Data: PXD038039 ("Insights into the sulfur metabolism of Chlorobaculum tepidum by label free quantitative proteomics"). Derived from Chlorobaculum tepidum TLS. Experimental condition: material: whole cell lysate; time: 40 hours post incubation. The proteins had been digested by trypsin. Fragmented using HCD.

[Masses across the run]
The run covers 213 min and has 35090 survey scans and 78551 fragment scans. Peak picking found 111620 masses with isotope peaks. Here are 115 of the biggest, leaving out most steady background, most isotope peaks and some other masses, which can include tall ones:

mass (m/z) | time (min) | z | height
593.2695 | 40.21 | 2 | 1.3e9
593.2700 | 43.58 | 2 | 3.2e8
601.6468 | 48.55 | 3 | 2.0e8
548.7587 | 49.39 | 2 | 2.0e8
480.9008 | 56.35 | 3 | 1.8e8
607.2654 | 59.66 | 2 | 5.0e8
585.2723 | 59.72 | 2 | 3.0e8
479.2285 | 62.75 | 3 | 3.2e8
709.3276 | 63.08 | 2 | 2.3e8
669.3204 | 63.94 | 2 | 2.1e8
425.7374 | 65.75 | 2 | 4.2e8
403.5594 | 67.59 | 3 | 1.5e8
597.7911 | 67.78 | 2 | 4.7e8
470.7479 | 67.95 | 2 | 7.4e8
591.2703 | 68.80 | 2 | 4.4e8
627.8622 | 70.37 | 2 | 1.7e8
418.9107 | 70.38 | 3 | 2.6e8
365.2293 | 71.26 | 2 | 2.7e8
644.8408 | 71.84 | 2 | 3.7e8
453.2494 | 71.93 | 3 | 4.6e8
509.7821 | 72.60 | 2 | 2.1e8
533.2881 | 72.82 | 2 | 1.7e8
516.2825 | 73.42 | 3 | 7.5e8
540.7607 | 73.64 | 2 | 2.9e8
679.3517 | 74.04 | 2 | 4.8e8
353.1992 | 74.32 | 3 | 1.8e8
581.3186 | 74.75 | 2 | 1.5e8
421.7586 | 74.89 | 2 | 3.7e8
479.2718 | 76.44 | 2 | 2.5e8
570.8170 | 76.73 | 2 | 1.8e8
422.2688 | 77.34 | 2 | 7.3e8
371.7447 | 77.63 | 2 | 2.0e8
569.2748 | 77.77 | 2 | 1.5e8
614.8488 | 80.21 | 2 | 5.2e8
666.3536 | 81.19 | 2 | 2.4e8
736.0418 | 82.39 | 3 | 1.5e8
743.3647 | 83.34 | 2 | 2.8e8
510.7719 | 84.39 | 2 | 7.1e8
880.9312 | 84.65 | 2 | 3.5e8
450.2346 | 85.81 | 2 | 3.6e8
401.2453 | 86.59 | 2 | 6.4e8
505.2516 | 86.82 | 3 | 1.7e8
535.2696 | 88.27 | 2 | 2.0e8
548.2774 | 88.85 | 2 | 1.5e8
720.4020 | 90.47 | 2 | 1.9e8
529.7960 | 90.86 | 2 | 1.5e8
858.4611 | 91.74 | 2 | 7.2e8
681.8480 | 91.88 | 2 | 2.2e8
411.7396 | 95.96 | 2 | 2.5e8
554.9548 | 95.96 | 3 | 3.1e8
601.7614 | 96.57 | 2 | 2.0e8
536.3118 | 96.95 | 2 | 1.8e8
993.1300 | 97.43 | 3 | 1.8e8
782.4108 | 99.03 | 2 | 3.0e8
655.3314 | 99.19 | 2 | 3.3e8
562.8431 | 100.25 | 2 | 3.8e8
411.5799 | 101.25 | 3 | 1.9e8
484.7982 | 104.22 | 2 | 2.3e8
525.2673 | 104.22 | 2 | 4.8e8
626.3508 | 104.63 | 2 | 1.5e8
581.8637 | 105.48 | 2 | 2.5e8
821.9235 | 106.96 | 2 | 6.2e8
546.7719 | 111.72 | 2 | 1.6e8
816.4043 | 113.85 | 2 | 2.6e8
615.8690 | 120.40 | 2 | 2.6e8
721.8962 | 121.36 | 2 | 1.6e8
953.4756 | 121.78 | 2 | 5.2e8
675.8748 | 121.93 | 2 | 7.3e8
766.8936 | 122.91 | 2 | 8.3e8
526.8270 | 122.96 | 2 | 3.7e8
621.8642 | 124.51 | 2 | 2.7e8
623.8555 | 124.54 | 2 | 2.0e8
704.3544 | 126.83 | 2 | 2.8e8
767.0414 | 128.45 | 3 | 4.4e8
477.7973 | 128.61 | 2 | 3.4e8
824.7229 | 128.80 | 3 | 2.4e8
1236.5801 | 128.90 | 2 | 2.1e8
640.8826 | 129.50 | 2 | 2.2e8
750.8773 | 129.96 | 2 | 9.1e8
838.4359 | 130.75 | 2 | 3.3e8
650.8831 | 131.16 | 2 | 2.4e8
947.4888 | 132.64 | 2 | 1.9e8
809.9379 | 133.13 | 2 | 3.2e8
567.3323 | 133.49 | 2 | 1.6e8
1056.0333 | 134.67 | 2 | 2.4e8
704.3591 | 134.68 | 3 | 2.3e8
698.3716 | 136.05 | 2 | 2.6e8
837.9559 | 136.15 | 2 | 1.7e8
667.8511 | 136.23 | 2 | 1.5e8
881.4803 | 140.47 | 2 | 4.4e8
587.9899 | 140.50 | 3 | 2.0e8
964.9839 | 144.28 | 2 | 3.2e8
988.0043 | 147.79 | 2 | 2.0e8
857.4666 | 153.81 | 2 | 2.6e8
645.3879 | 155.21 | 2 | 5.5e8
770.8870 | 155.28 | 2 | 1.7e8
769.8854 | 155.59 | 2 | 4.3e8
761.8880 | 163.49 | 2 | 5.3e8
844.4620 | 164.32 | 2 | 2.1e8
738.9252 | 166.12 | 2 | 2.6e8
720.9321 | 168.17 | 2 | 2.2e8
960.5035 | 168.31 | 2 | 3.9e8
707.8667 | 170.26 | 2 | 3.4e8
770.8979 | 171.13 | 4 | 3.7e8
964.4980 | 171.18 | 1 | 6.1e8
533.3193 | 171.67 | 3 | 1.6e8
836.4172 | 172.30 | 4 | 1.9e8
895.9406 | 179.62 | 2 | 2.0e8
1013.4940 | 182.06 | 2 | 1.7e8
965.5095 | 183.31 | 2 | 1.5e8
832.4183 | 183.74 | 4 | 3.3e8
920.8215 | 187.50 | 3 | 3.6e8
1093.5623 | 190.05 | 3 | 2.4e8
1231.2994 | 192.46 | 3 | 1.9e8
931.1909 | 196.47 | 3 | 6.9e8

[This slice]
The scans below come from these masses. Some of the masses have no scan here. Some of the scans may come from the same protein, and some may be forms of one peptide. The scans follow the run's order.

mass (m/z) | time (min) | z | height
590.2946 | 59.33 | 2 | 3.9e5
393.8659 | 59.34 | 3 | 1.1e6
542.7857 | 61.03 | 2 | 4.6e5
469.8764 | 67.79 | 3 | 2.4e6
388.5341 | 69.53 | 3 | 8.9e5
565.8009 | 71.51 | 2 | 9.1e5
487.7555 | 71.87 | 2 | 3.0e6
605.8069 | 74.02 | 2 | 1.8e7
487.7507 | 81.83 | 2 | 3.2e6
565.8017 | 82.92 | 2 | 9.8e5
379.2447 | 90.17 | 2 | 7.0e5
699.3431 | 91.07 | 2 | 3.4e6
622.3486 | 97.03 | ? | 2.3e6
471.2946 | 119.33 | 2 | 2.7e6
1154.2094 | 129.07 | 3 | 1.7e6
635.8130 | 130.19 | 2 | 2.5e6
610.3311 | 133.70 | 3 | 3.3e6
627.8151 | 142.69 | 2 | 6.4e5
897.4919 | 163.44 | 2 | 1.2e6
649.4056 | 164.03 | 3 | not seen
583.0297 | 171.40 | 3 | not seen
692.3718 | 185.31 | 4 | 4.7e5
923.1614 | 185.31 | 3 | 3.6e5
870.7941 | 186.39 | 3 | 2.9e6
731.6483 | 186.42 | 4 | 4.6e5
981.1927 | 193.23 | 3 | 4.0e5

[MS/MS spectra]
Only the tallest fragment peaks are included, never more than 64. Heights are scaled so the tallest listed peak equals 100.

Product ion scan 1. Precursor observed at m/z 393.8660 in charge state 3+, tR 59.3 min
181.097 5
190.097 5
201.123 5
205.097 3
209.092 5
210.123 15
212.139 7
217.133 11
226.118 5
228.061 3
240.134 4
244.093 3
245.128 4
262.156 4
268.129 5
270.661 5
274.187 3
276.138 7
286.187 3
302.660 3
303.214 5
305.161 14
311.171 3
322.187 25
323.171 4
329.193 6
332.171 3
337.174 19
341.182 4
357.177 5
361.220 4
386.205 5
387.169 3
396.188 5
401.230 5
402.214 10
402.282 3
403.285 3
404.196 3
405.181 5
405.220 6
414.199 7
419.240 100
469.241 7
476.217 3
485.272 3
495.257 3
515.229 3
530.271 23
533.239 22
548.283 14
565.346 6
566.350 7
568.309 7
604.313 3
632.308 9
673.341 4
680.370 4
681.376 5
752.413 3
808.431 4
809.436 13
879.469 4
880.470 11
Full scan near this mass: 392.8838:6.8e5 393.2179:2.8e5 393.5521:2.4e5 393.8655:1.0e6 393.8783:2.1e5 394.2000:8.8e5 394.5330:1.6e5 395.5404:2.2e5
Assignment: M(+15.99)KEAGVEPFR
Estimated probability: 99%
Peak assignments:
181.097 5 ?
190.097 5 ?
201.123 5 ?
205.097 3 ?
209.092 5 ?
210.123 15 y3 2+
212.139 7 b2-CH4SO
217.133 11 internal PF-CO
226.118 5 ?
228.061 3 ?
240.134 4 ?
244.093 3 ?
245.128 4 internal PF
262.156 4 ?
268.129 5 ?
270.661 5 ?
274.187 3 ?
276.138 7 b2
286.187 3 ?
302.660 3 ?
303.214 5 ?
305.161 14 y2-NH3
311.171 3 ?
322.187 25 y2
323.171 4 ?
329.193 6 ?
332.171 3 ?
337.174 19 ?
341.182 4 b3-CH4SO
357.177 5 internal EAGV
361.220 4 ?
386.205 5 internal KEAG
387.169 3 b3-H2O
396.188 5 ?
401.230 5 y3-H2O
402.214 10 y3-NH3
402.282 3 ?
403.285 3 ?
404.196 3 ?
405.181 5 b3
405.220 6 ?
414.199 7 ?
419.240 100 y3
469.241 7 b5-CH4SO
476.217 3 b4
485.272 3 ?
495.257 3 ?
515.229 3 b5-H2O
530.271 23 y4-H2O
533.239 22 b5
548.283 14 y4
565.346 6 ?
566.350 7 ?
568.309 7 b6-CH4SO
604.313 3 a6
632.308 9 b6
673.341 4 ?
680.370 4 ?
681.376 5 ?
752.413 3 ?
808.431 4 ?
809.436 13 ?
879.469 4 ?
880.470 11 ?
Probably mixed in: SIPAGADYVKR (3+), giving 201.123 = b2, 303.214 = y2, 402.282 = y3, 565.346 = y4, 680.370 = y5, 808.431 = y7, 879.469 = y8

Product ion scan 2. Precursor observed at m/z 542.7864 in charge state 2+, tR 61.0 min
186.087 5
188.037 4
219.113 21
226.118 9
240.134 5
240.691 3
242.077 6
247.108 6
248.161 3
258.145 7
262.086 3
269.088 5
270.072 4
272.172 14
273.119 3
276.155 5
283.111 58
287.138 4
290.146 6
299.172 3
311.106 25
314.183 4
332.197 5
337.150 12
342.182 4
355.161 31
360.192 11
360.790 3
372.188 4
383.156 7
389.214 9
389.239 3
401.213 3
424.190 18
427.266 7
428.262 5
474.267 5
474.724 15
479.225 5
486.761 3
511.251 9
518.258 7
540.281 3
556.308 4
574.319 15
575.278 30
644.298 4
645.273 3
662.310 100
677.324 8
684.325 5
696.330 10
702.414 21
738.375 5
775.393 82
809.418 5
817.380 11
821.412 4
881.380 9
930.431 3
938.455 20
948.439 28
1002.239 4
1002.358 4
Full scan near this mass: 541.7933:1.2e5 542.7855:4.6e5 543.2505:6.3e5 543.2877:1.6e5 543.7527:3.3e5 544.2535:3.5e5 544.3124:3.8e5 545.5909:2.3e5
Assignment: FLAGEGYTVK
Estimated probability: 85%
Peak assignments:
186.087 5 ?
188.037 4 ?
219.113 21 ?
226.118 9 ?
240.134 5 ?
240.691 3 ?
242.077 6 ?
247.108 6 ?
248.161 3 ?
258.145 7 ?
262.086 3 ?
269.088 5 ?
270.072 4 ?
272.172 14 ?
273.119 3 ?
276.155 5 ?
283.111 58 ?
287.138 4 ?
290.146 6 ?
299.172 3 ?
311.106 25 ?
314.183 4 b3-H2O
332.197 5 b3
337.150 12 ?
342.182 4 ?
355.161 31 ?
360.192 11 ?
360.790 3 ?
372.188 4 ?
383.156 7 ?
389.214 9 b4
389.239 3 ?
401.213 3 ?
424.190 18 ?
427.266 7 ?
428.262 5 ?
474.267 5 ?
474.724 15 ?
479.225 5 ?
486.761 3 ?
511.251 9 ?
518.258 7 b5
540.281 3 ?
556.308 4 ?
574.319 15 ?
575.278 30 b6
644.298 4 ?
645.273 3 ?
662.310 100 ?
677.324 8 ?
684.325 5 ?
696.330 10 ?
702.414 21 ?
738.375 5 ?
775.393 82 ?
809.418 5 ?
817.380 11 ?
821.412 4 ?
881.380 9 ?
930.431 3 ?
938.455 20 b9
948.439 28 ?
1002.239 4 ?
1002.358 4 ?

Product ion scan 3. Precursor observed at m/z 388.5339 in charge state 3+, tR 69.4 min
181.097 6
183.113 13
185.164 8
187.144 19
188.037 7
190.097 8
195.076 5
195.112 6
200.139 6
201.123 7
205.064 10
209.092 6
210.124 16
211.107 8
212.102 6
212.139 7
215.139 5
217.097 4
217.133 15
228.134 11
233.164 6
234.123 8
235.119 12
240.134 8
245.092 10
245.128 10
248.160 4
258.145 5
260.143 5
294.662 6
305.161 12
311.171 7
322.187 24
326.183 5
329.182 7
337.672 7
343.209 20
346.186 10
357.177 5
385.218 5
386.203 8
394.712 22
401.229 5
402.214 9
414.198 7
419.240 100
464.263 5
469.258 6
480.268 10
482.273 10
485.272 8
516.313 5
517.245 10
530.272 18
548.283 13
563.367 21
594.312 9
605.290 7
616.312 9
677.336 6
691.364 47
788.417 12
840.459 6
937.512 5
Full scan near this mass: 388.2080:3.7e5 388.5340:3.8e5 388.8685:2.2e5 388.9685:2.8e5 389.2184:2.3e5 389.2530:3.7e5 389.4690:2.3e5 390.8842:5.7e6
Compared with scan 1, this peptide measures about 16.00 Da lighter. Shared peaks include scan 1's y2, y3, y3 2+ and y4. Shifted by that mass: that scan's b2 to 260.143, b5 to 517.245, b6 to 616.312.
Assignment: MKEAGVEPFR
Estimated probability: 99%
Peak assignments:
181.097 6 ?
183.113 13 ?
185.164 8 ?
187.144 19 ?
188.037 7 ?
190.097 8 ?
195.076 5 ?
195.112 6 ?
200.139 6 ?
201.123 7 ?
205.064 10 ?
209.092 6 ?
210.124 16 y3 2+
211.107 8 ?
212.102 6 ?
212.139 7 ?
215.139 5 ?
217.097 4 ?
217.133 15 ?
228.134 11 ?
233.164 6 ?
234.123 8 ?
235.119 12 ?
240.134 8 ?
245.092 10 ?
245.128 10 ?
248.160 4 ?
258.145 5 ?
260.143 5 b2
294.662 6 ?
305.161 12 y2-NH3
311.171 7 internal KEA-H2O
322.187 24 y2
326.183 5 ?
329.182 7 internal KEA
337.672 7 ?
343.209 20 ?
346.186 10 ?
357.177 5 internal EAGV
385.218 5 ?
386.203 8 internal KEAG
394.712 22 ?
401.229 5 y3-H2O
402.214 9 y3-NH3
414.198 7 ?
419.240 100 y3
464.263 5 ?
469.258 6 ?
480.268 10 ?
482.273 10 ?
485.272 8 ?
516.313 5 ?
517.245 10 b5
530.272 18 y4-H2O
548.283 13 y4
563.367 21 ?
594.312 9 ?
605.290 7 ?
616.312 9 b6
677.336 6 ?
691.364 47 ?
788.417 12 ?
840.459 6 ?
937.512 5 ?
Probably mixed in: LNFPPNHPAR (3+), giving 228.134 = b2, 343.209 = y3, 480.268 = y4, 594.312 = y5, 691.364 = y6, 788.417 = y7

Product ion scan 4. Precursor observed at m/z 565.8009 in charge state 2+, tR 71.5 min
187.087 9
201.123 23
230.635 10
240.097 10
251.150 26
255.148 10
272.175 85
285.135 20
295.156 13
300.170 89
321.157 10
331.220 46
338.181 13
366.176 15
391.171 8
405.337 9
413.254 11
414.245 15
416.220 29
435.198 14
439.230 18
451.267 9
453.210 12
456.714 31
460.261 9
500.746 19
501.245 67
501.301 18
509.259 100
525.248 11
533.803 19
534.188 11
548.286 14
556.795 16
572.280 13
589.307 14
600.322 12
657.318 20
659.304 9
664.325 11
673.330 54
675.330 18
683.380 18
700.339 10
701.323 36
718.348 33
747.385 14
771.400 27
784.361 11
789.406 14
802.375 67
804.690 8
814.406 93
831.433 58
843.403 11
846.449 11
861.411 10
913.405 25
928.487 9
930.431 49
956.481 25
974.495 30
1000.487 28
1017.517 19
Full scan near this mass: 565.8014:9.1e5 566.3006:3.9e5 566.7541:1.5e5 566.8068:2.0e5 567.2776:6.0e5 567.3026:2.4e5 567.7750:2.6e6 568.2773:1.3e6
Assignment: IWIEEERR
Estimated probability: 99%
Peak assignments:
187.087 9 ?
201.123 23 ?
230.635 10 ?
240.097 10 ?
251.150 26 ?
255.148 10 ?
272.175 85 a2
285.135 20 ?
295.156 13 y4 2+
300.170 89 b2
321.157 10 ?
331.220 46 y2
338.181 13 ?
366.176 15 ?
391.171 8 ?
405.337 9 ?
413.254 11 b3
414.245 15 ?
416.220 29 y6 2+
435.198 14 ?
439.230 18 ?
451.267 9 ?
453.210 12 ?
456.714 31 ?
460.261 9 y3
500.746 19 y7-NH3 2+
501.245 67 ?
501.301 18 ?
509.259 100 y7 2+
525.248 11 ?
533.803 19 ?
534.188 11 ?
548.286 14 ?
556.795 16 precursor-H2O 2+
572.280 13 y4-NH3
589.307 14 y4
600.322 12 ?
657.318 20 ?
659.304 9 ?
664.325 11 ?
673.330 54 ?
675.330 18 ?
683.380 18 ?
700.339 10 y5-H2O
701.323 36 y5-NH3
718.348 33 y5
747.385 14 ?
771.400 27 ?
784.361 11 ?
789.406 14 ?
802.375 67 ?
804.690 8 ?
814.406 93 y6-NH3
831.433 58 y6
843.403 11 ?
846.449 11 ?
861.411 10 ?
913.405 25 ?
928.487 9 a7
930.431 49 ?
956.481 25 b7
974.495 30 ?
1000.487 28 y7-NH3
1017.517 19 y7
Probably mixed in: SLQEYATYR (2+), giving 201.123 = b2, 338.181 = y2, 439.230 = y3, 673.330 = y5, 802.375 = y6, 930.431 = y7

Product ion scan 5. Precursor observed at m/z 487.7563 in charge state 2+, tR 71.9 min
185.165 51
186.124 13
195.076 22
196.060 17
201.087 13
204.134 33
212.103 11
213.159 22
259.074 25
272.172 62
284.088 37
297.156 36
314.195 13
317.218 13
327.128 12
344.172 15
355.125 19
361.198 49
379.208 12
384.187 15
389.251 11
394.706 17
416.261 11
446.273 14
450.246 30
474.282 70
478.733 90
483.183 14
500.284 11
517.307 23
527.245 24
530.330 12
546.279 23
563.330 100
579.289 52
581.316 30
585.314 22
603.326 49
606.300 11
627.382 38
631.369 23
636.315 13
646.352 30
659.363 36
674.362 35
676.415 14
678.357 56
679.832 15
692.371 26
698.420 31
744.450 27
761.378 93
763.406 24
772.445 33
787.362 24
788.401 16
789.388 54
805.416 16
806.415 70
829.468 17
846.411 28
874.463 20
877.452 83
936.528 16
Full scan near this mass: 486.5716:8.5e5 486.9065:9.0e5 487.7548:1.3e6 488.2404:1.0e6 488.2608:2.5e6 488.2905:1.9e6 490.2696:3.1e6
Assignment: PAQVEAGFR
Estimated probability: 90%
Peak assignments:
185.165 51 ?
186.124 13 ?
195.076 22 ?
196.060 17 ?
201.087 13 ?
204.134 33 ?
212.103 11 ?
213.159 22 ?
259.074 25 ?
272.172 62 ?
284.088 37 ?
297.156 36 b3
314.195 13 ?
317.218 13 ?
327.128 12 ?
344.172 15 ?
355.125 19 ?
361.198 49 y3-H2O
379.208 12 y3
384.187 15 ?
389.251 11 ?
394.706 17 y7-H2O 2+
416.261 11 ?
446.273 14 ?
450.246 30 y4
474.282 70 ?
478.733 90 ?
483.183 14 ?
500.284 11 ?
517.307 23 ?
527.245 24 ?
530.330 12 ?
546.279 23 ?
563.330 100 ?
579.289 52 y5
581.316 30 ?
585.314 22 ?
603.326 49 ?
606.300 11 ?
627.382 38 ?
631.369 23 ?
636.315 13 ?
646.352 30 ?
659.363 36 ?
674.362 35 ?
676.415 14 ?
678.357 56 y6
679.832 15 ?
692.371 26 ?
698.420 31 ?
744.450 27 ?
761.378 93 ?
763.406 24 ?
772.445 33 ?
787.362 24 ?
788.401 16 y7-H2O
789.388 54 y7-NH3
805.416 16 ?
806.415 70 y7
829.468 17 ?
846.411 28 ?
874.463 20 ?
877.452 83 y8
936.528 16 ?
Probably mixed in: VLDEASALR (2+), giving 213.159 = b2, 446.273 = y4, 517.307 = y5, 646.352 = y6, 761.378 = y7, 874.463 = y8

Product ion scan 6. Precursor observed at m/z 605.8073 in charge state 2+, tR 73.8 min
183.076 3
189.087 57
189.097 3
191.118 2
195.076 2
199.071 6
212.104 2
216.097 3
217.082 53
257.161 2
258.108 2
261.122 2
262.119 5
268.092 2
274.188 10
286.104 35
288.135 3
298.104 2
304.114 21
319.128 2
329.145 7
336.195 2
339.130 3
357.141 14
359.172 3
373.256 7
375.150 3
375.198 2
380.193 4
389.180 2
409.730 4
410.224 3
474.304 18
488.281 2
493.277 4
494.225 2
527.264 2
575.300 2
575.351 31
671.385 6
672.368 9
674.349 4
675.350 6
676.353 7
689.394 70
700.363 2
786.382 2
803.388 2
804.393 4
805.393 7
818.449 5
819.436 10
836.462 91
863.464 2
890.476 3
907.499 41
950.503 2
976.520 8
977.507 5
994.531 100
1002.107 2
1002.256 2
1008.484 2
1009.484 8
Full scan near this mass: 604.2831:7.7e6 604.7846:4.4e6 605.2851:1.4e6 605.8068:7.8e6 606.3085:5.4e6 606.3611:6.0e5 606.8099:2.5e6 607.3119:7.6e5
Assignment: SESAFNTTVVR
Estimated probability: 99%
Peak assignments:
183.076 3 ?
189.087 57 a2
189.097 3 ?
191.118 2 ?
195.076 2 ?
199.071 6 b2-H2O
212.104 2 ?
216.097 3 internal NT
217.082 53 b2
257.161 2 y2-NH3
258.108 2 ?
261.122 2 ?
262.119 5 internal FN
268.092 2 ?
274.188 10 y2
286.104 35 b3-H2O
288.135 3 ?
298.104 2 ?
304.114 21 b3
319.128 2 ?
329.145 7 ?
336.195 2 y6-H2O 2+
339.130 3 ?
357.141 14 b4-H2O
359.172 3 ?
373.256 7 y3
375.150 3 b4
375.198 2 ?
380.193 4 ?
389.180 2 ?
409.730 4 y7-H2O 2+
410.224 3 y7-NH3 2+
474.304 18 y4
488.281 2 ?
493.277 4 ?
494.225 2 ?
527.264 2 ?
575.300 2 ?
575.351 31 y5
671.385 6 y6-H2O
672.368 9 y6-NH3
674.349 4 ?
675.350 6 ?
676.353 7 ?
689.394 70 y6
700.363 2 ?
786.382 2 ?
803.388 2 ?
804.393 4 ?
805.393 7 ?
818.449 5 y7-H2O
819.436 10 y7-NH3
836.462 91 y7
863.464 2 ?
890.476 3 y8-NH3
907.499 41 y8
950.503 2 ?
976.520 8 y9-H2O
977.507 5 y9-NH3
994.531 100 y9
1002.107 2 ?
1002.256 2 ?
1008.484 2 ?
1009.484 8 ?
Probably mixed in: EAGFEGEIAER (2+), giving 258.108 = b3, 375.198 = y3, 488.281 = y4, 674.349 = y6, 803.388 = y7

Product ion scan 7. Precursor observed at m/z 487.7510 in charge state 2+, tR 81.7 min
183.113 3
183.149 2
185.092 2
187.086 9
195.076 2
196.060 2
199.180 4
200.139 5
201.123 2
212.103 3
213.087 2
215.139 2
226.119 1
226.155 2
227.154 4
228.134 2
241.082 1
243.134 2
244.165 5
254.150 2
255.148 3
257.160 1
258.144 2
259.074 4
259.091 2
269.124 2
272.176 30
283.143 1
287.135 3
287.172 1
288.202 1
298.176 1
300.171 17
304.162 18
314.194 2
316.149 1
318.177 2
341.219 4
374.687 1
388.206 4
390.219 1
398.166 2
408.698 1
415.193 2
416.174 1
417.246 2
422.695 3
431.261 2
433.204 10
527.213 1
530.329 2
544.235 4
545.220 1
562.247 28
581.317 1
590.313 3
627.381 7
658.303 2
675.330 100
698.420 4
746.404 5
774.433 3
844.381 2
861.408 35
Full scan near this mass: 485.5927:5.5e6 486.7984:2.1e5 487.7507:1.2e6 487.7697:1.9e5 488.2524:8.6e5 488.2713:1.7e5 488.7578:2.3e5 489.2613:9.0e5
Against scan 4, the neutral mass is about 156.10 Da lighter. Shared peaks include that scan's b2. Moved by the same mass: that scan's y3 to 304.162 (y2 here), y4 to 433.204 (y3 here), y5 to 562.247 (y4 here), y6 to 675.330 (y5 here), y7 to 861.408 (y6 here).
Assignment: IWIEEER
Estimated probability: 99%
Peak assignments:
183.113 3 ?
183.149 2 ?
185.092 2 ?
187.086 9 ?
195.076 2 ?
196.060 2 ?
199.180 4 ?
200.139 5 ?
201.123 2 ?
212.103 3 ?
213.087 2 ?
215.139 2 internal IE-CO
226.119 1 ?
226.155 2 ?
227.154 4 ?
228.134 2 ?
241.082 1 internal EE-H2O
243.134 2 internal IE
244.165 5 ?
254.150 2 ?
255.148 3 ?
257.160 1 ?
258.144 2 ?
259.074 4 ?
259.091 2 internal EE
269.124 2 ?
272.176 30 a2
283.143 1 ?
287.135 3 y2-NH3
287.172 1 ?
288.202 1 ?
298.176 1 ?
300.171 17 b2
304.162 18 y2
314.194 2 ?
316.149 1 ?
318.177 2 ?
341.219 4 ?
374.687 1 ?
388.206 4 ?
390.219 1 ?
398.166 2 ?
408.698 1 ?
415.193 2 y3-H2O
416.174 1 y3-NH3
417.246 2 ?
422.695 3 y6-NH3 2+
431.261 2 ?
433.204 10 y3
527.213 1 ?
530.329 2 ?
544.235 4 y4-H2O
545.220 1 y4-NH3
562.247 28 y4
581.317 1 ?
590.313 3 ?
627.381 7 ?
658.303 2 y5-NH3
675.330 100 y5
698.420 4 ?
746.404 5 ?
774.433 3 ?
844.381 2 y6-NH3
861.408 35 y6

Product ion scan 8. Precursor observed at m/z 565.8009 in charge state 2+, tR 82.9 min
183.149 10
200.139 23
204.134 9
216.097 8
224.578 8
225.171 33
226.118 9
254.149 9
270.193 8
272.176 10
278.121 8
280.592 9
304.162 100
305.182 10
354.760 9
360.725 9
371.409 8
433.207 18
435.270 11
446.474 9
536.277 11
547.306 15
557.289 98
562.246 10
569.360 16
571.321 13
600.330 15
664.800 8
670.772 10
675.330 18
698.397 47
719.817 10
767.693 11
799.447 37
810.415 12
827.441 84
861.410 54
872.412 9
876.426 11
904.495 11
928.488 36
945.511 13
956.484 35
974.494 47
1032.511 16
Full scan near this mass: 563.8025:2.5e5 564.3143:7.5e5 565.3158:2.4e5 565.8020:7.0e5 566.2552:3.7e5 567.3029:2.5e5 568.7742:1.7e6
Relative to scan 7, this peptide measures about 156.10 Da heavier. Shared peaks include that scan's y2, y3, y4, y5 and y6.
Assignment: RIWIEEER
Estimated probability: 99%
Peak assignments:
183.149 10 ?
200.139 23 ?
204.134 9 ?
216.097 8 ?
224.578 8 ?
225.171 33 ?
226.118 9 ?
254.149 9 ?
270.193 8 b2
272.176 10 ?
278.121 8 ?
280.592 9 ?
304.162 100 y2
305.182 10 ?
354.760 9 ?
360.725 9 ?
371.409 8 ?
433.207 18 y3
435.270 11 ?
446.474 9 ?
536.277 11 ?
547.306 15 ?
557.289 98 precursor-NH3 2+
562.246 10 y4
569.360 16 b4
571.321 13 ?
600.330 15 ?
664.800 8 ?
670.772 10 ?
675.330 18 y5
698.397 47 b5
719.817 10 ?
767.693 11 ?
799.447 37 a6
810.415 12 b6-NH3
827.441 84 b6
861.410 54 y6
872.412 9 ?
876.426 11 ?
904.495 11 ?
928.488 36 a7
945.511 13 ?
956.484 35 b7
974.494 47 y7
1032.511 16 ?

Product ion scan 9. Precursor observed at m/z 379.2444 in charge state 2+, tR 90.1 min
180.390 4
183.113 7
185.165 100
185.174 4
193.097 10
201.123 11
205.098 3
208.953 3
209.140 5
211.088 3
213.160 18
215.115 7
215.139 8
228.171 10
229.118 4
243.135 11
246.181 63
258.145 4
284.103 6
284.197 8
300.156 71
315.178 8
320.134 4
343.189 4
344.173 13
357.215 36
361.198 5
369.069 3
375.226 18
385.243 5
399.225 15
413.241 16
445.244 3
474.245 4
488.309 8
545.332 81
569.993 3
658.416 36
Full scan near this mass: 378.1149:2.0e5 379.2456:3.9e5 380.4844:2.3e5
Assignment: VLGIEVK
Estimated probability: 99%
Peak assignments:
180.390 4 ?
183.113 7 ?
185.165 100 a2
185.174 4 ?
193.097 10 ?
201.123 11 internal EV-CO
205.098 3 ?
208.953 3 ?
209.140 5 ?
211.088 3 ?
213.160 18 b2
215.115 7 ?
215.139 8 internal IE-CO
228.171 10 y2-H2O
229.118 4 internal EV
243.135 11 internal IE
246.181 63 y2
258.145 4 ?
284.103 6 ?
284.197 8 internal LGI
300.156 71 internal GIE
315.178 8 ?
320.134 4 ?
343.189 4 ?
344.173 13 ?
357.215 36 y3-H2O
361.198 5 ?
369.069 3 ?
375.226 18 y3
385.243 5 ?
399.225 15 internal GIEV
413.241 16 internal LGIE
445.244 3 ?
474.245 4 ?
488.309 8 y4
545.332 81 y5
569.993 3 ?
658.416 36 y6

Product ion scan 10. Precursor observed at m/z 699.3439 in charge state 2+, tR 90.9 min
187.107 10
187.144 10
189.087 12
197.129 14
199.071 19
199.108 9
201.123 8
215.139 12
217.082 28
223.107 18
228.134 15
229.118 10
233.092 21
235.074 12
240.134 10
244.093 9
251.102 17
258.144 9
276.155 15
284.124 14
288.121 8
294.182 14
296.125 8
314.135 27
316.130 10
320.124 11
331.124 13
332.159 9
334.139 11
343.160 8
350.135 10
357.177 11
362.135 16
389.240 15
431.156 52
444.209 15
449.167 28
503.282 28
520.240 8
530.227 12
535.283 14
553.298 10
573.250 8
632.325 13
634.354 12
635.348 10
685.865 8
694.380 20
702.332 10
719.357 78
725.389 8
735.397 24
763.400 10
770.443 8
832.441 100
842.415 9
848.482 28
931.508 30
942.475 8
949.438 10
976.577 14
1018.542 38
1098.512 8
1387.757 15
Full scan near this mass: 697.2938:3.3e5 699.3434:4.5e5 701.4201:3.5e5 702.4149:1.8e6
Assignment: ESYSVISENLEK
Estimated probability: 99%
Peak assignments:
187.107 10 internal SV
187.144 10 ?
189.087 12 a2
197.129 14 ?
199.071 19 b2-H2O
199.108 9 ?
201.123 8 internal IS
215.139 12 ?
217.082 28 b2
223.107 18 internal SY-CO
228.134 15 internal NL
229.118 10 ?
233.092 21 internal SY-H2O
235.074 12 ?
240.134 10 ?
244.093 9 internal EN
251.102 17 internal SY
258.144 9 y2-H2O
276.155 15 y2
284.124 14 ?
288.121 8 ?
294.182 14 ?
296.125 8 ?
314.135 27 ?
316.130 10 ?
320.124 11 ?
331.124 13 internal SEN
332.159 9 ?
334.139 11 ?
343.160 8 ?
350.135 10 ?
357.177 11 internal ENL
362.135 16 b3-H2O
389.240 15 y3
431.156 52 ?
444.209 15 internal ISEN
449.167 28 b4-H2O
503.282 28 y4
520.240 8 ?
530.227 12 ?
535.283 14 ?
553.298 10 ?
573.250 8 ?
632.325 13 y5
634.354 12 ?
635.348 10 ?
685.865 8 ?
694.380 20 ?
702.332 10 y6-NH3
719.357 78 y6
725.389 8 ?
735.397 24 ?
763.400 10 ?
770.443 8 ?
832.441 100 y7
842.415 9 ?
848.482 28 ?
931.508 30 y8
942.475 8 ?
949.438 10 ?
976.577 14 ?
1018.542 38 y9
1098.512 8 ?
1387.757 15 ?

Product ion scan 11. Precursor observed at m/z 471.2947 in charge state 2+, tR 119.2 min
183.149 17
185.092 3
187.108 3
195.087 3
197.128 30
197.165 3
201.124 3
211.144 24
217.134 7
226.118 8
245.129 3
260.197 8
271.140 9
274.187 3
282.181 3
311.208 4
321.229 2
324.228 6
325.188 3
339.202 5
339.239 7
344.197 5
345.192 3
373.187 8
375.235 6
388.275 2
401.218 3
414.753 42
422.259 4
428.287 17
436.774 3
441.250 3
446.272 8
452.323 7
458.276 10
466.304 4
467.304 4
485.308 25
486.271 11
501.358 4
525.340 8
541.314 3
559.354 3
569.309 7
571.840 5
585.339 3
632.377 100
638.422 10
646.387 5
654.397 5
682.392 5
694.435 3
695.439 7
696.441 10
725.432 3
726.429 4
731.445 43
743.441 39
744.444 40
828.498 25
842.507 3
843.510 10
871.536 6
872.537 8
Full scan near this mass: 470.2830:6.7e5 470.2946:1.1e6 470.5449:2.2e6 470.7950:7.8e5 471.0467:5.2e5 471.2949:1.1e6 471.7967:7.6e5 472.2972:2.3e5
Assignment: IPVFGPALK
Estimated probability: 99%
Peak assignments:
183.149 17 a2
185.092 3 ?
187.108 3 ?
195.087 3 ?
197.128 30 internal PV
197.165 3 ?
201.124 3 ?
211.144 24 b2
217.134 7 ?
226.118 8 internal GPA
245.129 3 ?
260.197 8 y2
271.140 9 ?
274.187 3 ?
282.181 3 internal PAL
311.208 4 ?
321.229 2 ?
324.228 6 ?
325.188 3 ?
339.202 5 internal GPAL
339.239 7 ?
344.197 5 internal PVF
345.192 3 ?
373.187 8 internal FGPA
375.235 6 ?
388.275 2 ?
401.218 3 internal PVFG
414.753 42 y8 2+
422.259 4 ?
428.287 17 y4
436.774 3 ?
441.250 3 ?
446.272 8 ?
452.323 7 ?
458.276 10 ?
466.304 4 ?
467.304 4 ?
485.308 25 y5
486.271 11 ?
501.358 4 ?
525.340 8 ?
541.314 3 ?
559.354 3 ?
569.309 7 internal PVFGPA
571.840 5 ?
585.339 3 ?
632.377 100 y6
638.422 10 ?
646.387 5 ?
654.397 5 a7
682.392 5 b7
694.435 3 ?
695.439 7 ?
696.441 10 ?
725.432 3 ?
726.429 4 ?
731.445 43 y7
743.441 39 ?
744.444 40 ?
828.498 25 y8
842.507 3 ?
843.510 10 ?
871.536 6 ?
872.537 8 ?

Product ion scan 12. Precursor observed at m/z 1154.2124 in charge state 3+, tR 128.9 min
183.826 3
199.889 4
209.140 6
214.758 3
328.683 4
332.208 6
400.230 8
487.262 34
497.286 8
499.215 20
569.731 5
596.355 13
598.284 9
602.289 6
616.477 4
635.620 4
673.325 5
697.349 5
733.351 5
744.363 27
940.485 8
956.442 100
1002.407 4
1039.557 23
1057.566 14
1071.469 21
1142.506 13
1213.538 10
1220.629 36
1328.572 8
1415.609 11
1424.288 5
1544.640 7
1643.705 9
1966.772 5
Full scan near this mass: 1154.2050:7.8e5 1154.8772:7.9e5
Assignment: HVLFVSSTSVYPASGGEVVESDAADPDAADSPAGR
Estimated probability: 99%
Peak assignments:
183.826 3 ?
199.889 4 ?
209.140 6 a2
214.758 3 ?
328.683 4 ?
332.208 6 b3-H2O
400.230 8 y4
487.262 34 y5
497.286 8 b4
499.215 20 internal PASGGE
569.731 5 ?
596.355 13 b5
598.284 9 ?
602.289 6 y6
616.477 4 ?
635.620 4 ?
673.325 5 y7
697.349 5 ?
733.351 5 ?
744.363 27 y8
940.485 8 b9-H2O
956.442 100 y10
1002.407 4 ?
1039.557 23 b10-H2O
1057.566 14 b10
1071.469 21 y11
1142.506 13 y12
1213.538 10 y13
1220.629 36 b11
1328.572 8 y14
1415.609 11 y15
1424.288 5 ?
1544.640 7 y16
1643.705 9 y17
1966.772 5 ?

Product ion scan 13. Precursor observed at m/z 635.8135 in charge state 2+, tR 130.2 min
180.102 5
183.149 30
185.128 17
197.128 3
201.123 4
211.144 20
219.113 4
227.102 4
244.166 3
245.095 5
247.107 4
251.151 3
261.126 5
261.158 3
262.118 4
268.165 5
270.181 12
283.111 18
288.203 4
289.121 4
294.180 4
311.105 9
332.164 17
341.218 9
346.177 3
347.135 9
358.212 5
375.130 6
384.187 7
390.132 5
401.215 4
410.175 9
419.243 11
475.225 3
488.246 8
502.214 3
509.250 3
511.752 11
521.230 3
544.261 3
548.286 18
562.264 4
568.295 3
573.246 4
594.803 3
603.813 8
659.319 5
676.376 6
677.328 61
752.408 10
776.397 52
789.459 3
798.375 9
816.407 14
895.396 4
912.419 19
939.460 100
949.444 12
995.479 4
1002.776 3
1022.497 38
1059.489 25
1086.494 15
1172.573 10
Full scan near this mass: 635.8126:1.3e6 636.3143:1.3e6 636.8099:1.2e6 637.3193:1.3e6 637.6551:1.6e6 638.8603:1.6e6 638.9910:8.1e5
Assignment: ALM(+15.99)YVEEMLR
Estimated probability: 99%
Peak assignments:
180.102 5 ?
183.149 30 ?
185.128 17 b2
197.128 3 ?
201.123 4 ?
211.144 20 ?
219.113 4 ?
227.102 4 ?
244.166 3 ?
245.095 5 ?
247.107 4 ?
251.151 3 ?
261.126 5 internal LM(+15.99)
261.158 3 ?
262.118 4 ?
268.165 5 b3-CH4SO
270.181 12 ?
283.111 18 internal M(+15.99)Y-CO
288.203 4 y2
289.121 4 ?
294.180 4 ?
311.105 9 internal M(+15.99)Y
332.164 17 b3
341.218 9 ?
346.177 3 ?
347.135 9 ?
358.212 5 ?
375.130 6 ?
384.187 7 ?
390.132 5 internal EEM
401.215 4 ?
410.175 9 internal M(+15.99)YV
419.243 11 y3
475.225 3 ?
488.246 8 ?
502.214 3 ?
509.250 3 ?
511.752 11 ?
521.230 3 ?
544.261 3 ?
548.286 18 y4
562.264 4 ?
568.295 3 ?
573.246 4 ?
594.803 3 ?
603.813 8 precursor-CH4SO 2+
659.319 5 y5-H2O
676.376 6 ?
677.328 61 y5
752.408 10 ?
776.397 52 y6
789.459 3 ?
798.375 9 ?
816.407 14 ?
895.396 4 ?
912.419 19 ?
939.460 100 y7
949.444 12 ?
995.479 4 ?
1002.776 3 ?
1022.497 38 y8-CH4SO
1059.489 25 ?
1086.494 15 y8
1172.573 10 ?

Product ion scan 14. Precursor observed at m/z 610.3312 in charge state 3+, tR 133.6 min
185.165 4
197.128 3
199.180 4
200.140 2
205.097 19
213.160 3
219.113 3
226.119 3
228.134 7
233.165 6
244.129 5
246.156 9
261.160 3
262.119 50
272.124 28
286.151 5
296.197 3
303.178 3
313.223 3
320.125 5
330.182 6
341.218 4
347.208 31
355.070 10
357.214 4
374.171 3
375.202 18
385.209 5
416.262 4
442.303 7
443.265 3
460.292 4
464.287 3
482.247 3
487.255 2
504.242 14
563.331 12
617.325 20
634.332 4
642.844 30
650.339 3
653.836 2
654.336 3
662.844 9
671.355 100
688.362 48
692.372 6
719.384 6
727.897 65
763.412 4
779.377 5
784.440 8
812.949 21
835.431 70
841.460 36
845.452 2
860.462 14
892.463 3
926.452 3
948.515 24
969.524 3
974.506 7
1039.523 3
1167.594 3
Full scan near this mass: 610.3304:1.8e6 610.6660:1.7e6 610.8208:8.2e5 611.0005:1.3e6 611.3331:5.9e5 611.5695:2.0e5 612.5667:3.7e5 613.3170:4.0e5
Assignment: FGGLIGPGRNPAEFIQR
Estimated probability: 99%
Peak assignments:
185.165 4 ?
197.128 3 ?
199.180 4 ?
200.140 2 ?
205.097 19 b2
213.160 3 ?
219.113 3 ?
226.119 3 ?
228.134 7 internal GGL
233.165 6 internal FI-CO
244.129 5 ?
246.156 9 ?
261.160 3 internal FI
262.119 50 b3
272.124 28 ?
286.151 5 y2-NH3
296.197 3 ?
303.178 3 y2
313.223 3 ?
320.125 5 ?
330.182 6 ?
341.218 4 internal GGLI
347.208 31 a4
355.070 10 ?
357.214 4 ?
374.171 3 ?
375.202 18 b4
385.209 5 ?
416.262 4 y3
442.303 7 ?
443.265 3 ?
460.292 4 ?
464.287 3 ?
482.247 3 ?
487.255 2 ?
504.242 14 ?
563.331 12 y4
617.325 20 ?
634.332 4 y11-NH3 2+
642.844 30 y11 2+
650.339 3 ?
653.836 2 ?
654.336 3 ?
662.844 9 y12-NH3 2+
671.355 100 y12 2+
688.362 48 ?
692.372 6 y5
719.384 6 y13-NH3 2+
727.897 65 y13 2+
763.412 4 y6
779.377 5 ?
784.440 8 y14 2+
812.949 21 y15 2+
835.431 70 ?
841.460 36 y16 2+
845.452 2 ?
860.462 14 y7
892.463 3 ?
926.452 3 ?
948.515 24 ?
969.524 3 b10
974.506 7 y8
1039.523 3 ?
1167.594 3 ?
Probably mixed in: GDVLFALEEAR (2+), giving 246.156 = y2, 272.124 = b3, 385.209 = b4, 504.242 = y4, 617.325 = y5, 688.362 = y6, 835.431 = y7, 948.515 = y8

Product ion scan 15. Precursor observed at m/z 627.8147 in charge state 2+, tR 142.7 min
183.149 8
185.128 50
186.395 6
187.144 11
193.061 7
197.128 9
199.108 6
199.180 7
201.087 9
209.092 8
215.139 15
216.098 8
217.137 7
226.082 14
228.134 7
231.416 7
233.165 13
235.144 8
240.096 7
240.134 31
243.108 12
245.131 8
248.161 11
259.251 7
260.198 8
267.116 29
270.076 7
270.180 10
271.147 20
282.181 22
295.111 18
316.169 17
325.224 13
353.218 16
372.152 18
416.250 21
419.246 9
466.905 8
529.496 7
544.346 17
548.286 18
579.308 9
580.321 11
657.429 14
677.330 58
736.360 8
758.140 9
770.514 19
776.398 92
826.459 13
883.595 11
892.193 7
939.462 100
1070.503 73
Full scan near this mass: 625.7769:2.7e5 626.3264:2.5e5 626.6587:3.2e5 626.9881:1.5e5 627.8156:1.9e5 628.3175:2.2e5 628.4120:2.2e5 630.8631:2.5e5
Relative to scan 13, the neutral mass is about 16.00 Da lighter. Recurring here: that scan's b2, y3, y4, y5, y6 and y7. Shifted by that mass: scan 13's b3 to 316.169, y8 to 1070.503.
Assignment: ALMYVEEMLR
Estimated probability: 99%
Peak assignments:
183.149 8 ?
185.128 50 b2
186.395 6 ?
187.144 11 ?
193.061 7 ?
197.128 9 ?
199.108 6 ?
199.180 7 ?
201.087 9 ?
209.092 8 ?
215.139 15 ?
216.098 8 ?
217.137 7 internal LM-CO
226.082 14 ?
228.134 7 ?
231.416 7 ?
233.165 13 ?
235.144 8 ?
240.096 7 ?
240.134 31 ?
243.108 12 ?
245.131 8 internal LM
248.161 11 ?
259.251 7 ?
260.198 8 ?
267.116 29 internal MY-CO
270.076 7 ?
270.180 10 ?
271.147 20 ?
282.181 22 ?
295.111 18 internal MY
316.169 17 b3
325.224 13 ?
353.218 16 ?
372.152 18 ?
416.250 21 ?
419.246 9 y3
466.905 8 ?
529.496 7 ?
544.346 17 ?
548.286 18 y4
579.308 9 ?
580.321 11 ?
657.429 14 ?
677.330 58 y5
736.360 8 ?
758.140 9 ?
770.514 19 ?
776.398 92 y6
826.459 13 ?
883.595 11 ?
892.193 7 ?
939.462 100 y7
1070.503 73 y8

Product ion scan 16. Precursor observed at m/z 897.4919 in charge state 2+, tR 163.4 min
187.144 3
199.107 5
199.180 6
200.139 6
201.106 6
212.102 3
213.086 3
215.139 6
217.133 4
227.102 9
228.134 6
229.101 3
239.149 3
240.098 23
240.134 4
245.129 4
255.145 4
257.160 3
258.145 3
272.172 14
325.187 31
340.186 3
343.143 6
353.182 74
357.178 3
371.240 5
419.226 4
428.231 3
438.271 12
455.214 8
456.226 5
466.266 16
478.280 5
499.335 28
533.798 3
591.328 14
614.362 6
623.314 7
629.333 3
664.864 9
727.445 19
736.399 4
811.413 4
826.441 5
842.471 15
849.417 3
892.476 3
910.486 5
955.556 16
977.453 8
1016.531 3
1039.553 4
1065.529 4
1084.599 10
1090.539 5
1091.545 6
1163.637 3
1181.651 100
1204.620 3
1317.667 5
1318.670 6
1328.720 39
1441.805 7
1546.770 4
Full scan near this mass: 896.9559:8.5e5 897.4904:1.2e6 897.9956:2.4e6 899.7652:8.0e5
Assignment: SLLTPLNLEIDPNAQR
Estimated probability: 50%
Peak assignments: none made
Probably mixed in: KQPLPFTTSLLQQAASNQLGFGSQK (3+), giving 257.160 = b2, 419.226 = y4, 623.314 = y6, 736.399 = y7, 1065.529 = y10

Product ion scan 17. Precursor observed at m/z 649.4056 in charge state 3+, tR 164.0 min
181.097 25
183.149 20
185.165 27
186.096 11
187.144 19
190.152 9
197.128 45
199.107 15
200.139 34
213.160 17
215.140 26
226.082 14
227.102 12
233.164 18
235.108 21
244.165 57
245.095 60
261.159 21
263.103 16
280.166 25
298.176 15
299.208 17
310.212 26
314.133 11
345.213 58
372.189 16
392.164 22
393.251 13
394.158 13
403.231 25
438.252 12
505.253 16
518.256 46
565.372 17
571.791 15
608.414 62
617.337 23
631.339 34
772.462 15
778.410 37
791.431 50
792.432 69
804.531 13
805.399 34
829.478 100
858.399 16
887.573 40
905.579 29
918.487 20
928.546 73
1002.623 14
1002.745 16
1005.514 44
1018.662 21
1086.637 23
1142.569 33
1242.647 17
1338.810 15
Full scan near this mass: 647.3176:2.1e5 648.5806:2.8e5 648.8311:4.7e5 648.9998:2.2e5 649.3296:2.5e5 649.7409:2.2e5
Assignment: AKVPVLPVTIVGSNLITPK
Estimated probability: 99%
Peak assignments:
181.097 25 ?
183.149 20 ?
185.165 27 ?
186.096 11 ?
187.144 19 ?
190.152 9 ?
197.128 45 ?
199.107 15 ?
200.139 34 b2
213.160 17 ?
215.140 26 ?
226.082 14 ?
227.102 12 ?
233.164 18 ?
235.108 21 ?
244.165 57 y2
245.095 60 ?
261.159 21 ?
263.103 16 ?
280.166 25 internal PVT-H2O
298.176 15 internal PVT
299.208 17 b3
310.212 26 internal PVL
314.133 11 ?
345.213 58 y3
372.189 16 internal GSNL
392.164 22 ?
393.251 13 ?
394.158 13 ?
403.231 25 ?
438.252 12 ?
505.253 16 ?
518.256 46 ?
565.372 17 ?
571.791 15 ?
608.414 62 b6
617.337 23 ?
631.339 34 ?
772.462 15 y7
778.410 37 ?
791.431 50 ?
792.432 69 ?
804.531 13 b8
805.399 34 ?
829.478 100 y8
858.399 16 ?
887.573 40 b9-H2O
905.579 29 b9
918.487 20 ?
928.546 73 y9
1002.623 14 ?
1002.745 16 ?
1005.514 44 ?
1018.662 21 b10
1086.637 23 ?
1142.569 33 ?
1242.647 17 ?
1338.810 15 y13

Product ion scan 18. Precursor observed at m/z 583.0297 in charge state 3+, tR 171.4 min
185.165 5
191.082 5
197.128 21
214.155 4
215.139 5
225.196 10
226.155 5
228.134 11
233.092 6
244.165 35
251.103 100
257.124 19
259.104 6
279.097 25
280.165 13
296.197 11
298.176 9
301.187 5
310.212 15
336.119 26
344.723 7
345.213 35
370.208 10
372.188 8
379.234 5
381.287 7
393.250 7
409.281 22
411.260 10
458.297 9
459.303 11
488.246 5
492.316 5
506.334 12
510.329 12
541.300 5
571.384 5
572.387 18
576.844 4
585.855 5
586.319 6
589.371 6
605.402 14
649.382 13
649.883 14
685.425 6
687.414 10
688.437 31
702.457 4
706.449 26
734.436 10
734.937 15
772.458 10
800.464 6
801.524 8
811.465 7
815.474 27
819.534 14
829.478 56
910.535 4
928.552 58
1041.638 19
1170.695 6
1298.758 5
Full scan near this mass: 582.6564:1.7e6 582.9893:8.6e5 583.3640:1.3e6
Compared with scan 17, this peptide measures about 199.13 Da lighter. Shared peaks include scan 17's y2, y3, y7, y8 and y9. Moved by the same mass: that scan's b6 to 409.281 (b4 here), b8 to 605.402 (b6 here), b9 to 706.449 (b7 here), b10 to 819.534 (b8 here).
Assignment: VPVLPVTIVGSNLITPK
Estimated probability: 99%
Peak assignments:
185.165 5 ?
191.082 5 ?
197.128 21 b2
214.155 4 ?
215.139 5 internal TI
225.196 10 ?
226.155 5 y2-H2O
228.134 11 internal NL
233.092 6 ?
244.165 35 y2
251.103 100 ?
257.124 19 ?
259.104 6 internal GSN
279.097 25 ?
280.165 13 internal PVT-H2O
296.197 11 b3
298.176 9 internal PVT
301.187 5 ?
310.212 15 internal PVL
336.119 26 ?
344.723 7 ?
345.213 35 y3
370.208 10 ?
372.188 8 internal GSNL
379.234 5 ?
381.287 7 a4
393.250 7 ?
409.281 22 b4
411.260 10 internal LPVT
458.297 9 y4
459.303 11 ?
488.246 5 ?
492.316 5 ?
506.334 12 b5
510.329 12 internal PVTIV
541.300 5 ?
571.384 5 y5
572.387 18 ?
576.844 4 ?
585.855 5 ?
586.319 6 ?
589.371 6 ?
605.402 14 b6
649.382 13 ?
649.883 14 ?
685.425 6 y6
687.414 10 ?
688.437 31 b7-H2O
702.457 4 ?
706.449 26 b7
734.436 10 ?
734.937 15 ?
772.458 10 y7
800.464 6 ?
801.524 8 b8-H2O
811.465 7 y8-H2O
815.474 27 ?
819.534 14 b8
829.478 56 y8
910.535 4 y9-H2O
928.552 58 y9
1041.638 19 y10
1170.695 6 ?
1298.758 5 ?
Probably mixed in: DYGIGAQILQDLGVRK (3+), giving 279.097 = b2, 336.119 = b3, 459.303 = y4, 572.387 = y5, 687.414 = y6, 815.474 = y7

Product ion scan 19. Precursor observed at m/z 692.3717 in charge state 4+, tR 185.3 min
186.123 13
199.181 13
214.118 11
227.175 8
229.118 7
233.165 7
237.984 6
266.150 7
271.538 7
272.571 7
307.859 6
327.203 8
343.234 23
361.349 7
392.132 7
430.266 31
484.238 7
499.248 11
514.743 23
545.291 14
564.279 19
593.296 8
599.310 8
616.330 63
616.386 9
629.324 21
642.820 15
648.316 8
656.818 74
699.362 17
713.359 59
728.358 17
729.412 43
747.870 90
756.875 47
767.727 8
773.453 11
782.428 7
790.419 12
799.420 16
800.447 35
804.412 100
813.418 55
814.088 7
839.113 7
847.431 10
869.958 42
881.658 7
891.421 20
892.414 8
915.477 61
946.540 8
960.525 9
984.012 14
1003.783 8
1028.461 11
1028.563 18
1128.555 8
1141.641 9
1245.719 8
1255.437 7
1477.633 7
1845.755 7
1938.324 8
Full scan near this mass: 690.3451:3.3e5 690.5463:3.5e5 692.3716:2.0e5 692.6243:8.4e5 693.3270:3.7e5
Assignment: REDVVEYHVGQISLLIDALADSPVK
Estimated probability: 99%
Peak assignments:
186.123 13 ?
199.181 13 internal LL-CO
214.118 11 ?
227.175 8 internal LL
229.118 7 internal VE
233.165 7 ?
237.984 6 ?
266.150 7 ?
271.538 7 ?
272.571 7 ?
307.859 6 ?
327.203 8 ?
343.234 23 y3
361.349 7 ?
392.132 7 ?
430.266 31 y4
484.238 7 ?
499.248 11 ?
514.743 23 b8 2+
545.291 14 y5
564.279 19 b9 2+
593.296 8 ?
599.310 8 b5
616.330 63 y6
616.386 9 ?
629.324 21 ?
642.820 15 ?
648.316 8 ?
656.818 74 b11 2+
699.362 17 ?
713.359 59 b12 2+
728.358 17 b6
729.412 43 y7
747.870 90 b13-H2O 2+
756.875 47 b13 2+
767.727 8 ?
773.453 11 ?
782.428 7 ?
790.419 12 ?
799.420 16 ?
800.447 35 y8
804.412 100 b14-H2O 2+
813.418 55 b14 2+
814.088 7 ?
839.113 7 ?
847.431 10 ?
869.958 42 b15 2+
881.658 7 ?
891.421 20 b7
892.414 8 ?
915.477 61 y9
946.540 8 ?
960.525 9 ?
984.012 14 b17 2+
1003.783 8 ?
1028.461 11 ?
1028.563 18 y10
1128.555 8 ?
1141.641 9 y11
1245.719 8 ?
1255.437 7 ?
1477.633 7 ?
1845.755 7 ?
1938.324 8 ?

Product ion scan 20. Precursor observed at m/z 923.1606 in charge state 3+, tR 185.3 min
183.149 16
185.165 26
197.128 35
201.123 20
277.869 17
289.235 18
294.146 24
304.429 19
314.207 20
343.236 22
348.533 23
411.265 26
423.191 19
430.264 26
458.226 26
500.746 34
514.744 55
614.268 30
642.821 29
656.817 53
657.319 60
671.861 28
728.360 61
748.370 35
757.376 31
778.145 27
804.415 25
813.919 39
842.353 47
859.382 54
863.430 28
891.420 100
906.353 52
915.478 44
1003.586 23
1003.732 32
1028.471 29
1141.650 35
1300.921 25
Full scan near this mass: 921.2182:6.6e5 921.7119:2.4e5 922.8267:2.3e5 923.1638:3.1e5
Assignment: REDVVEYHVGQISLLIDALADSPVK at M+1
Estimated probability: 85%
Other possibilities: REDVVEYHVGQ(+0.98)ISLLIDALADSPVK (confidence 5%)
Deamidation and a 13C precursor both add about 1 Da.
Peak assignments under the best match:
183.149 16 ?
185.165 26 ?
197.128 35 ?
201.123 20 ?
277.869 17 ?
289.235 18 ?
294.146 24 ?
304.429 19 ?
314.207 20 internal ISL
343.236 22 y3
348.533 23 ?
411.265 26 ?
423.191 19 ?
430.264 26 y4
458.226 26 ?
500.746 34 ?
514.744 55 b8 2+
614.268 30 ?
642.821 29 ?
656.817 53 b11 2+
657.319 60 b11 2+ M+1
671.861 28 ?
728.360 61 b6
748.370 35 b13-NH3 2+
757.376 31 ?
778.145 27 ?
804.415 25 b14-H2O 2+
813.919 39 ?
842.353 47 ?
859.382 54 ?
863.430 28 a7
891.420 100 b7
906.353 52 ?
915.478 44 y9
1003.586 23 ?
1003.732 32 ?
1028.471 29 b8
1141.650 35 y11
1300.921 25 ?

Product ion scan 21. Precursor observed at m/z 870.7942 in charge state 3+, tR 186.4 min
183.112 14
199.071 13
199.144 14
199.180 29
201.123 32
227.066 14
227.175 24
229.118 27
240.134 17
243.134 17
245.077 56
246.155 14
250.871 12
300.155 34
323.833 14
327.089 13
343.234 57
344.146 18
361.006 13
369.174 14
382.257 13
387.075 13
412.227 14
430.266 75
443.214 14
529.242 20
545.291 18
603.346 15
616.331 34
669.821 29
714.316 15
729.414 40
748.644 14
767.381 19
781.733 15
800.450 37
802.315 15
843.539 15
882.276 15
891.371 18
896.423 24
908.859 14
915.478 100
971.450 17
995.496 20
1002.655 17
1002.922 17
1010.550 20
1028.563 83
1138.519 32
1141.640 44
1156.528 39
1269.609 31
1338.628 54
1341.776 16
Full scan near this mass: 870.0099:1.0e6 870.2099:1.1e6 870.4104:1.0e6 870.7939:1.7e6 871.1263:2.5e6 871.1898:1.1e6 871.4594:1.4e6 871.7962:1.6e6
Compared with scan 19, the neutral mass is about 156.10 Da lighter. The peaks in common include scan 19's y4, y5, y6, y7, y8, y9, y10 and y11. Moved by the same mass: scan 19's b5 to 443.214 (b4 here).
Assignment: EDVVEYHVGQISLLIDALADSPVK
Estimated probability: 99%
Peak assignments:
183.112 14 internal IS-H2O
199.071 13 ?
199.144 14 internal VV
199.180 29 internal LL-CO
201.123 32 internal IS
227.066 14 b2-H2O
227.175 24 internal LL
229.118 27 internal VE
240.134 17 ?
243.134 17 ?
245.077 56 b2
246.155 14 ?
250.871 12 ?
300.155 34 y6-NH3 2+
323.833 14 ?
327.089 13 ?
343.234 57 y3
344.146 18 b3
361.006 13 ?
369.174 14 ?
382.257 13 ?
387.075 13 ?
412.227 14 ?
430.266 75 y4
443.214 14 b4
529.242 20 internal VEYH
545.291 18 y5
603.346 15 ?
616.331 34 y6
669.821 29 b12-H2O 2+
714.316 15 ?
729.414 40 y7
748.644 14 ?
767.381 19 ?
781.733 15 ?
800.450 37 y8
802.315 15 ?
843.539 15 ?
882.276 15 ?
891.371 18 ?
896.423 24 ?
908.859 14 ?
915.478 100 y9
971.450 17 b8
995.496 20 ?
1002.655 17 ?
1002.922 17 ?
1010.550 20 y10-H2O
1028.563 83 y10
1138.519 32 b10-H2O
1141.640 44 y11
1156.528 39 b10
1269.609 31 b11
1338.628 54 b12-H2O
1341.776 16 ?

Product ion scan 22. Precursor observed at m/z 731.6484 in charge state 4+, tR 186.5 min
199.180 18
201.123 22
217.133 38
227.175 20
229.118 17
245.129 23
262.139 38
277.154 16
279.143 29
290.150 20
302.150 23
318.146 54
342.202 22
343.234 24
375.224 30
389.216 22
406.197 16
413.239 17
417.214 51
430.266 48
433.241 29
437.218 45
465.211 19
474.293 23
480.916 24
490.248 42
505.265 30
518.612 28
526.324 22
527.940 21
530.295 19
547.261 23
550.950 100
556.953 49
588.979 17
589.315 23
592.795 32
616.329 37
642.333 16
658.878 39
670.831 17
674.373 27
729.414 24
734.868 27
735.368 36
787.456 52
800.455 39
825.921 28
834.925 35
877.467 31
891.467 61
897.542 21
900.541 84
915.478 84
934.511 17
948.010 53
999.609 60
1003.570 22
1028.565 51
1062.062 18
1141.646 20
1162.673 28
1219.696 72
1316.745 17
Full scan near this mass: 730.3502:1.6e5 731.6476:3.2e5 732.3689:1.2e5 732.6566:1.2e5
Assignment: RREDVVEYHVGQISLLIDALADSPVK at M+1
Estimated probability: 99%
Peak assignments:
199.180 18 ?
201.123 22 ?
217.133 38 ?
227.175 20 ?
229.118 17 ?
245.129 23 ?
262.139 38 ?
277.154 16 ?
279.143 29 b4 2+
290.150 20 ?
302.150 23 ?
318.146 54 ?
342.202 22 internal LID
343.234 24 y3
375.224 30 ?
389.216 22 ?
406.197 16 ?
413.239 17 y4-NH3
417.214 51 ?
430.266 48 y4
433.241 29 ?
437.218 45 ?
465.211 19 ?
474.293 23 ?
480.916 24 ?
490.248 42 b12 3+
505.265 30 ?
518.612 28 ?
526.324 22 ?
527.940 21 b13 3+
530.295 19 ?
547.261 23 ?
550.950 100 ?
556.953 49 b14 3+
588.979 17 ?
589.315 23 ?
592.795 32 b9 2+
616.329 37 y6
642.333 16 b10 2+
658.878 39 ?
670.831 17 ?
674.373 27 ?
729.414 24 y7
734.868 27 b12 2+
735.368 36 b12 2+ M+1
787.456 52 ?
800.455 39 y8
825.921 28 b14-H2O 2+
834.925 35 b14 2+
877.467 31 ?
891.467 61 b15 2+
897.542 21 ?
900.541 84 ?
915.478 84 y9
934.511 17 ?
948.010 53 b16 2+
999.609 60 ?
1003.570 22 ?
1028.565 51 y10
1062.062 18 b18 2+
1141.646 20 y11
1162.673 28 ?
1219.696 72 ?
1316.745 17 ?

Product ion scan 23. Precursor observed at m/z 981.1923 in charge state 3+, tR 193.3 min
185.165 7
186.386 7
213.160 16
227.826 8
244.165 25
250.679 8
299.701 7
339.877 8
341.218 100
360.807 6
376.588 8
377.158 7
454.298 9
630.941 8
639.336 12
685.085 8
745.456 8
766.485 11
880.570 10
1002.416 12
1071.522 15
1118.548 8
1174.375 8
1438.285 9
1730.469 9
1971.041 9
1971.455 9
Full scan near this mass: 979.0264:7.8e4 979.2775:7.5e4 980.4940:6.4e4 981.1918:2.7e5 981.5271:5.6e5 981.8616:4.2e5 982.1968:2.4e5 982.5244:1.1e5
Assignment: IVIDESIEGDISSFLDSEILVVNIPPK
Estimated probability: 60%
Peak assignments:
185.165 7 a2
186.386 7 ?
213.160 16 b2
227.826 8 ?
244.165 25 y2
250.679 8 ?
299.701 7 ?
339.877 8 ?
341.218 100 y3
360.807 6 ?
376.588 8 ?
377.158 7 ?
454.298 9 y4
630.941 8 ?
639.336 12 b6-H2O
685.085 8 ?
745.456 8 ?
766.485 11 y7
880.570 10 ?
1002.416 12 ?
1071.522 15 b10
1118.548 8 ?
1174.375 8 ?
1438.285 9 ?
1730.469 9 ?
1971.041 9 ?
1971.455 9 ?

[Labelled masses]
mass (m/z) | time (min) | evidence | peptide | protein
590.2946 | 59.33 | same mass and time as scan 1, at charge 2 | M(+15.99)KEAGVEPFR | NAD-dependent epimerase/dehydratase domain-containing protein (Q8KFY1)
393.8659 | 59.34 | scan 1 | M(+15.99)KEAGVEPFR | NAD-dependent epimerase/dehydratase domain-containing protein (Q8KFY1)
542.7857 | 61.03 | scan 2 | FLAGEGYTVK | NAD-dependent epimerase/dehydratase domain-containing protein (Q8KFY1)
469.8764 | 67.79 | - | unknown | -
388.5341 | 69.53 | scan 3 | MKEAGVEPFR | NAD-dependent epimerase/dehydratase domain-containing protein (Q8KFY1)
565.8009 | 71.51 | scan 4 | IWIEEERR | rpmB
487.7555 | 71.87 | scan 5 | PAQVEAGFR | -
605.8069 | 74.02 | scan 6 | SESAFNTTVVR | NAD-dependent epimerase/dehydratase domain-containing protein (Q8KFY1)
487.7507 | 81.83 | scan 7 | IWIEEER | rpmB
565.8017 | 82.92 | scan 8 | RIWIEEER | rpmB
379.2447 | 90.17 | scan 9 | VLGIEVK | plsC
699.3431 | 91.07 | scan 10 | ESYSVISENLEK | plsC
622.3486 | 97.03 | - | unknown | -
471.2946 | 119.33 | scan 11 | IPVFGPALK | plsC
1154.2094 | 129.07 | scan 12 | HVLFVSSTSVYPASGGEVVESDAADPDAADSPAGR | NAD-dependent epimerase/dehydratase domain-containing protein (Q8KFY1)
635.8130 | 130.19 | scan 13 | ALM(+15.99)YVEEMLR | NAD-dependent epimerase/dehydratase domain-containing protein (Q8KFY1)
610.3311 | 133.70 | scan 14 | FGGLIGPGRNPAEFIQR | NAD-dependent epimerase/dehydratase domain-containing protein (Q8KFY1)
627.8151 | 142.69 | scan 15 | ALMYVEEMLR | NAD-dependent epimerase/dehydratase domain-containing protein (Q8KFY1)
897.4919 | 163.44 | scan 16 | SLLTPLNLEIDPNAQR (uncertain) | -
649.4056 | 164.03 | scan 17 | AKVPVLPVTIVGSNLITPK | plsC
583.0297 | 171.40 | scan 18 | VPVLPVTIVGSNLITPK | plsC
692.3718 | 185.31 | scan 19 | REDVVEYHVGQISLLIDALADSPVK | NAD-dependent epimerase/dehydratase domain-containing protein (Q8KFY1)
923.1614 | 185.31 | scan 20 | REDVVEYHVGQISLLIDALADSPVK at M+1 | NAD-dependent epimerase/dehydratase domain-containing protein (Q8KFY1)
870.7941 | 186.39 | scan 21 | EDVVEYHVGQISLLIDALADSPVK | NAD-dependent epimerase/dehydratase domain-containing protein (Q8KFY1)
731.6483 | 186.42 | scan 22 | RREDVVEYHVGQISLLIDALADSPVK at M+1 | NAD-dependent epimerase/dehydratase domain-containing protein (Q8KFY1)
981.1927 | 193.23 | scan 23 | IVIDESIEGDISSFLDSEILVVNIPPK (uncertain) | NAD-dependent epimerase/dehydratase domain-containing protein (Q8KFY1), if the peptide is right

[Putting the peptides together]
- Scans 1, 2, 3, 6, 12, 13, 14, 15, 19, 20, 21 and 22: 9 peptides of NAD-dependent epimerase/dehydratase domain-containing protein (CT0189, Q8KFY1). These scans cover residues 21-30, 42-51 and 79-177 of its 278 residues. Scan 23 may belong here too.
- Scans 4, 7 and 8: 3 peptides of Large ribosomal subunit protein bL28 (rpmB, Q93SU8). These scans cover residues 37-45 of its 72 residues.
- Scans 9, 10, 11, 17 and 18: 5 peptides of 1-acyl-sn-glycerol-3-phosphate acyltransferase (plsC, Q8KAW5). These scans cover residues 50-56, 103-111, 171-189 and 218-229 of its 232 residues.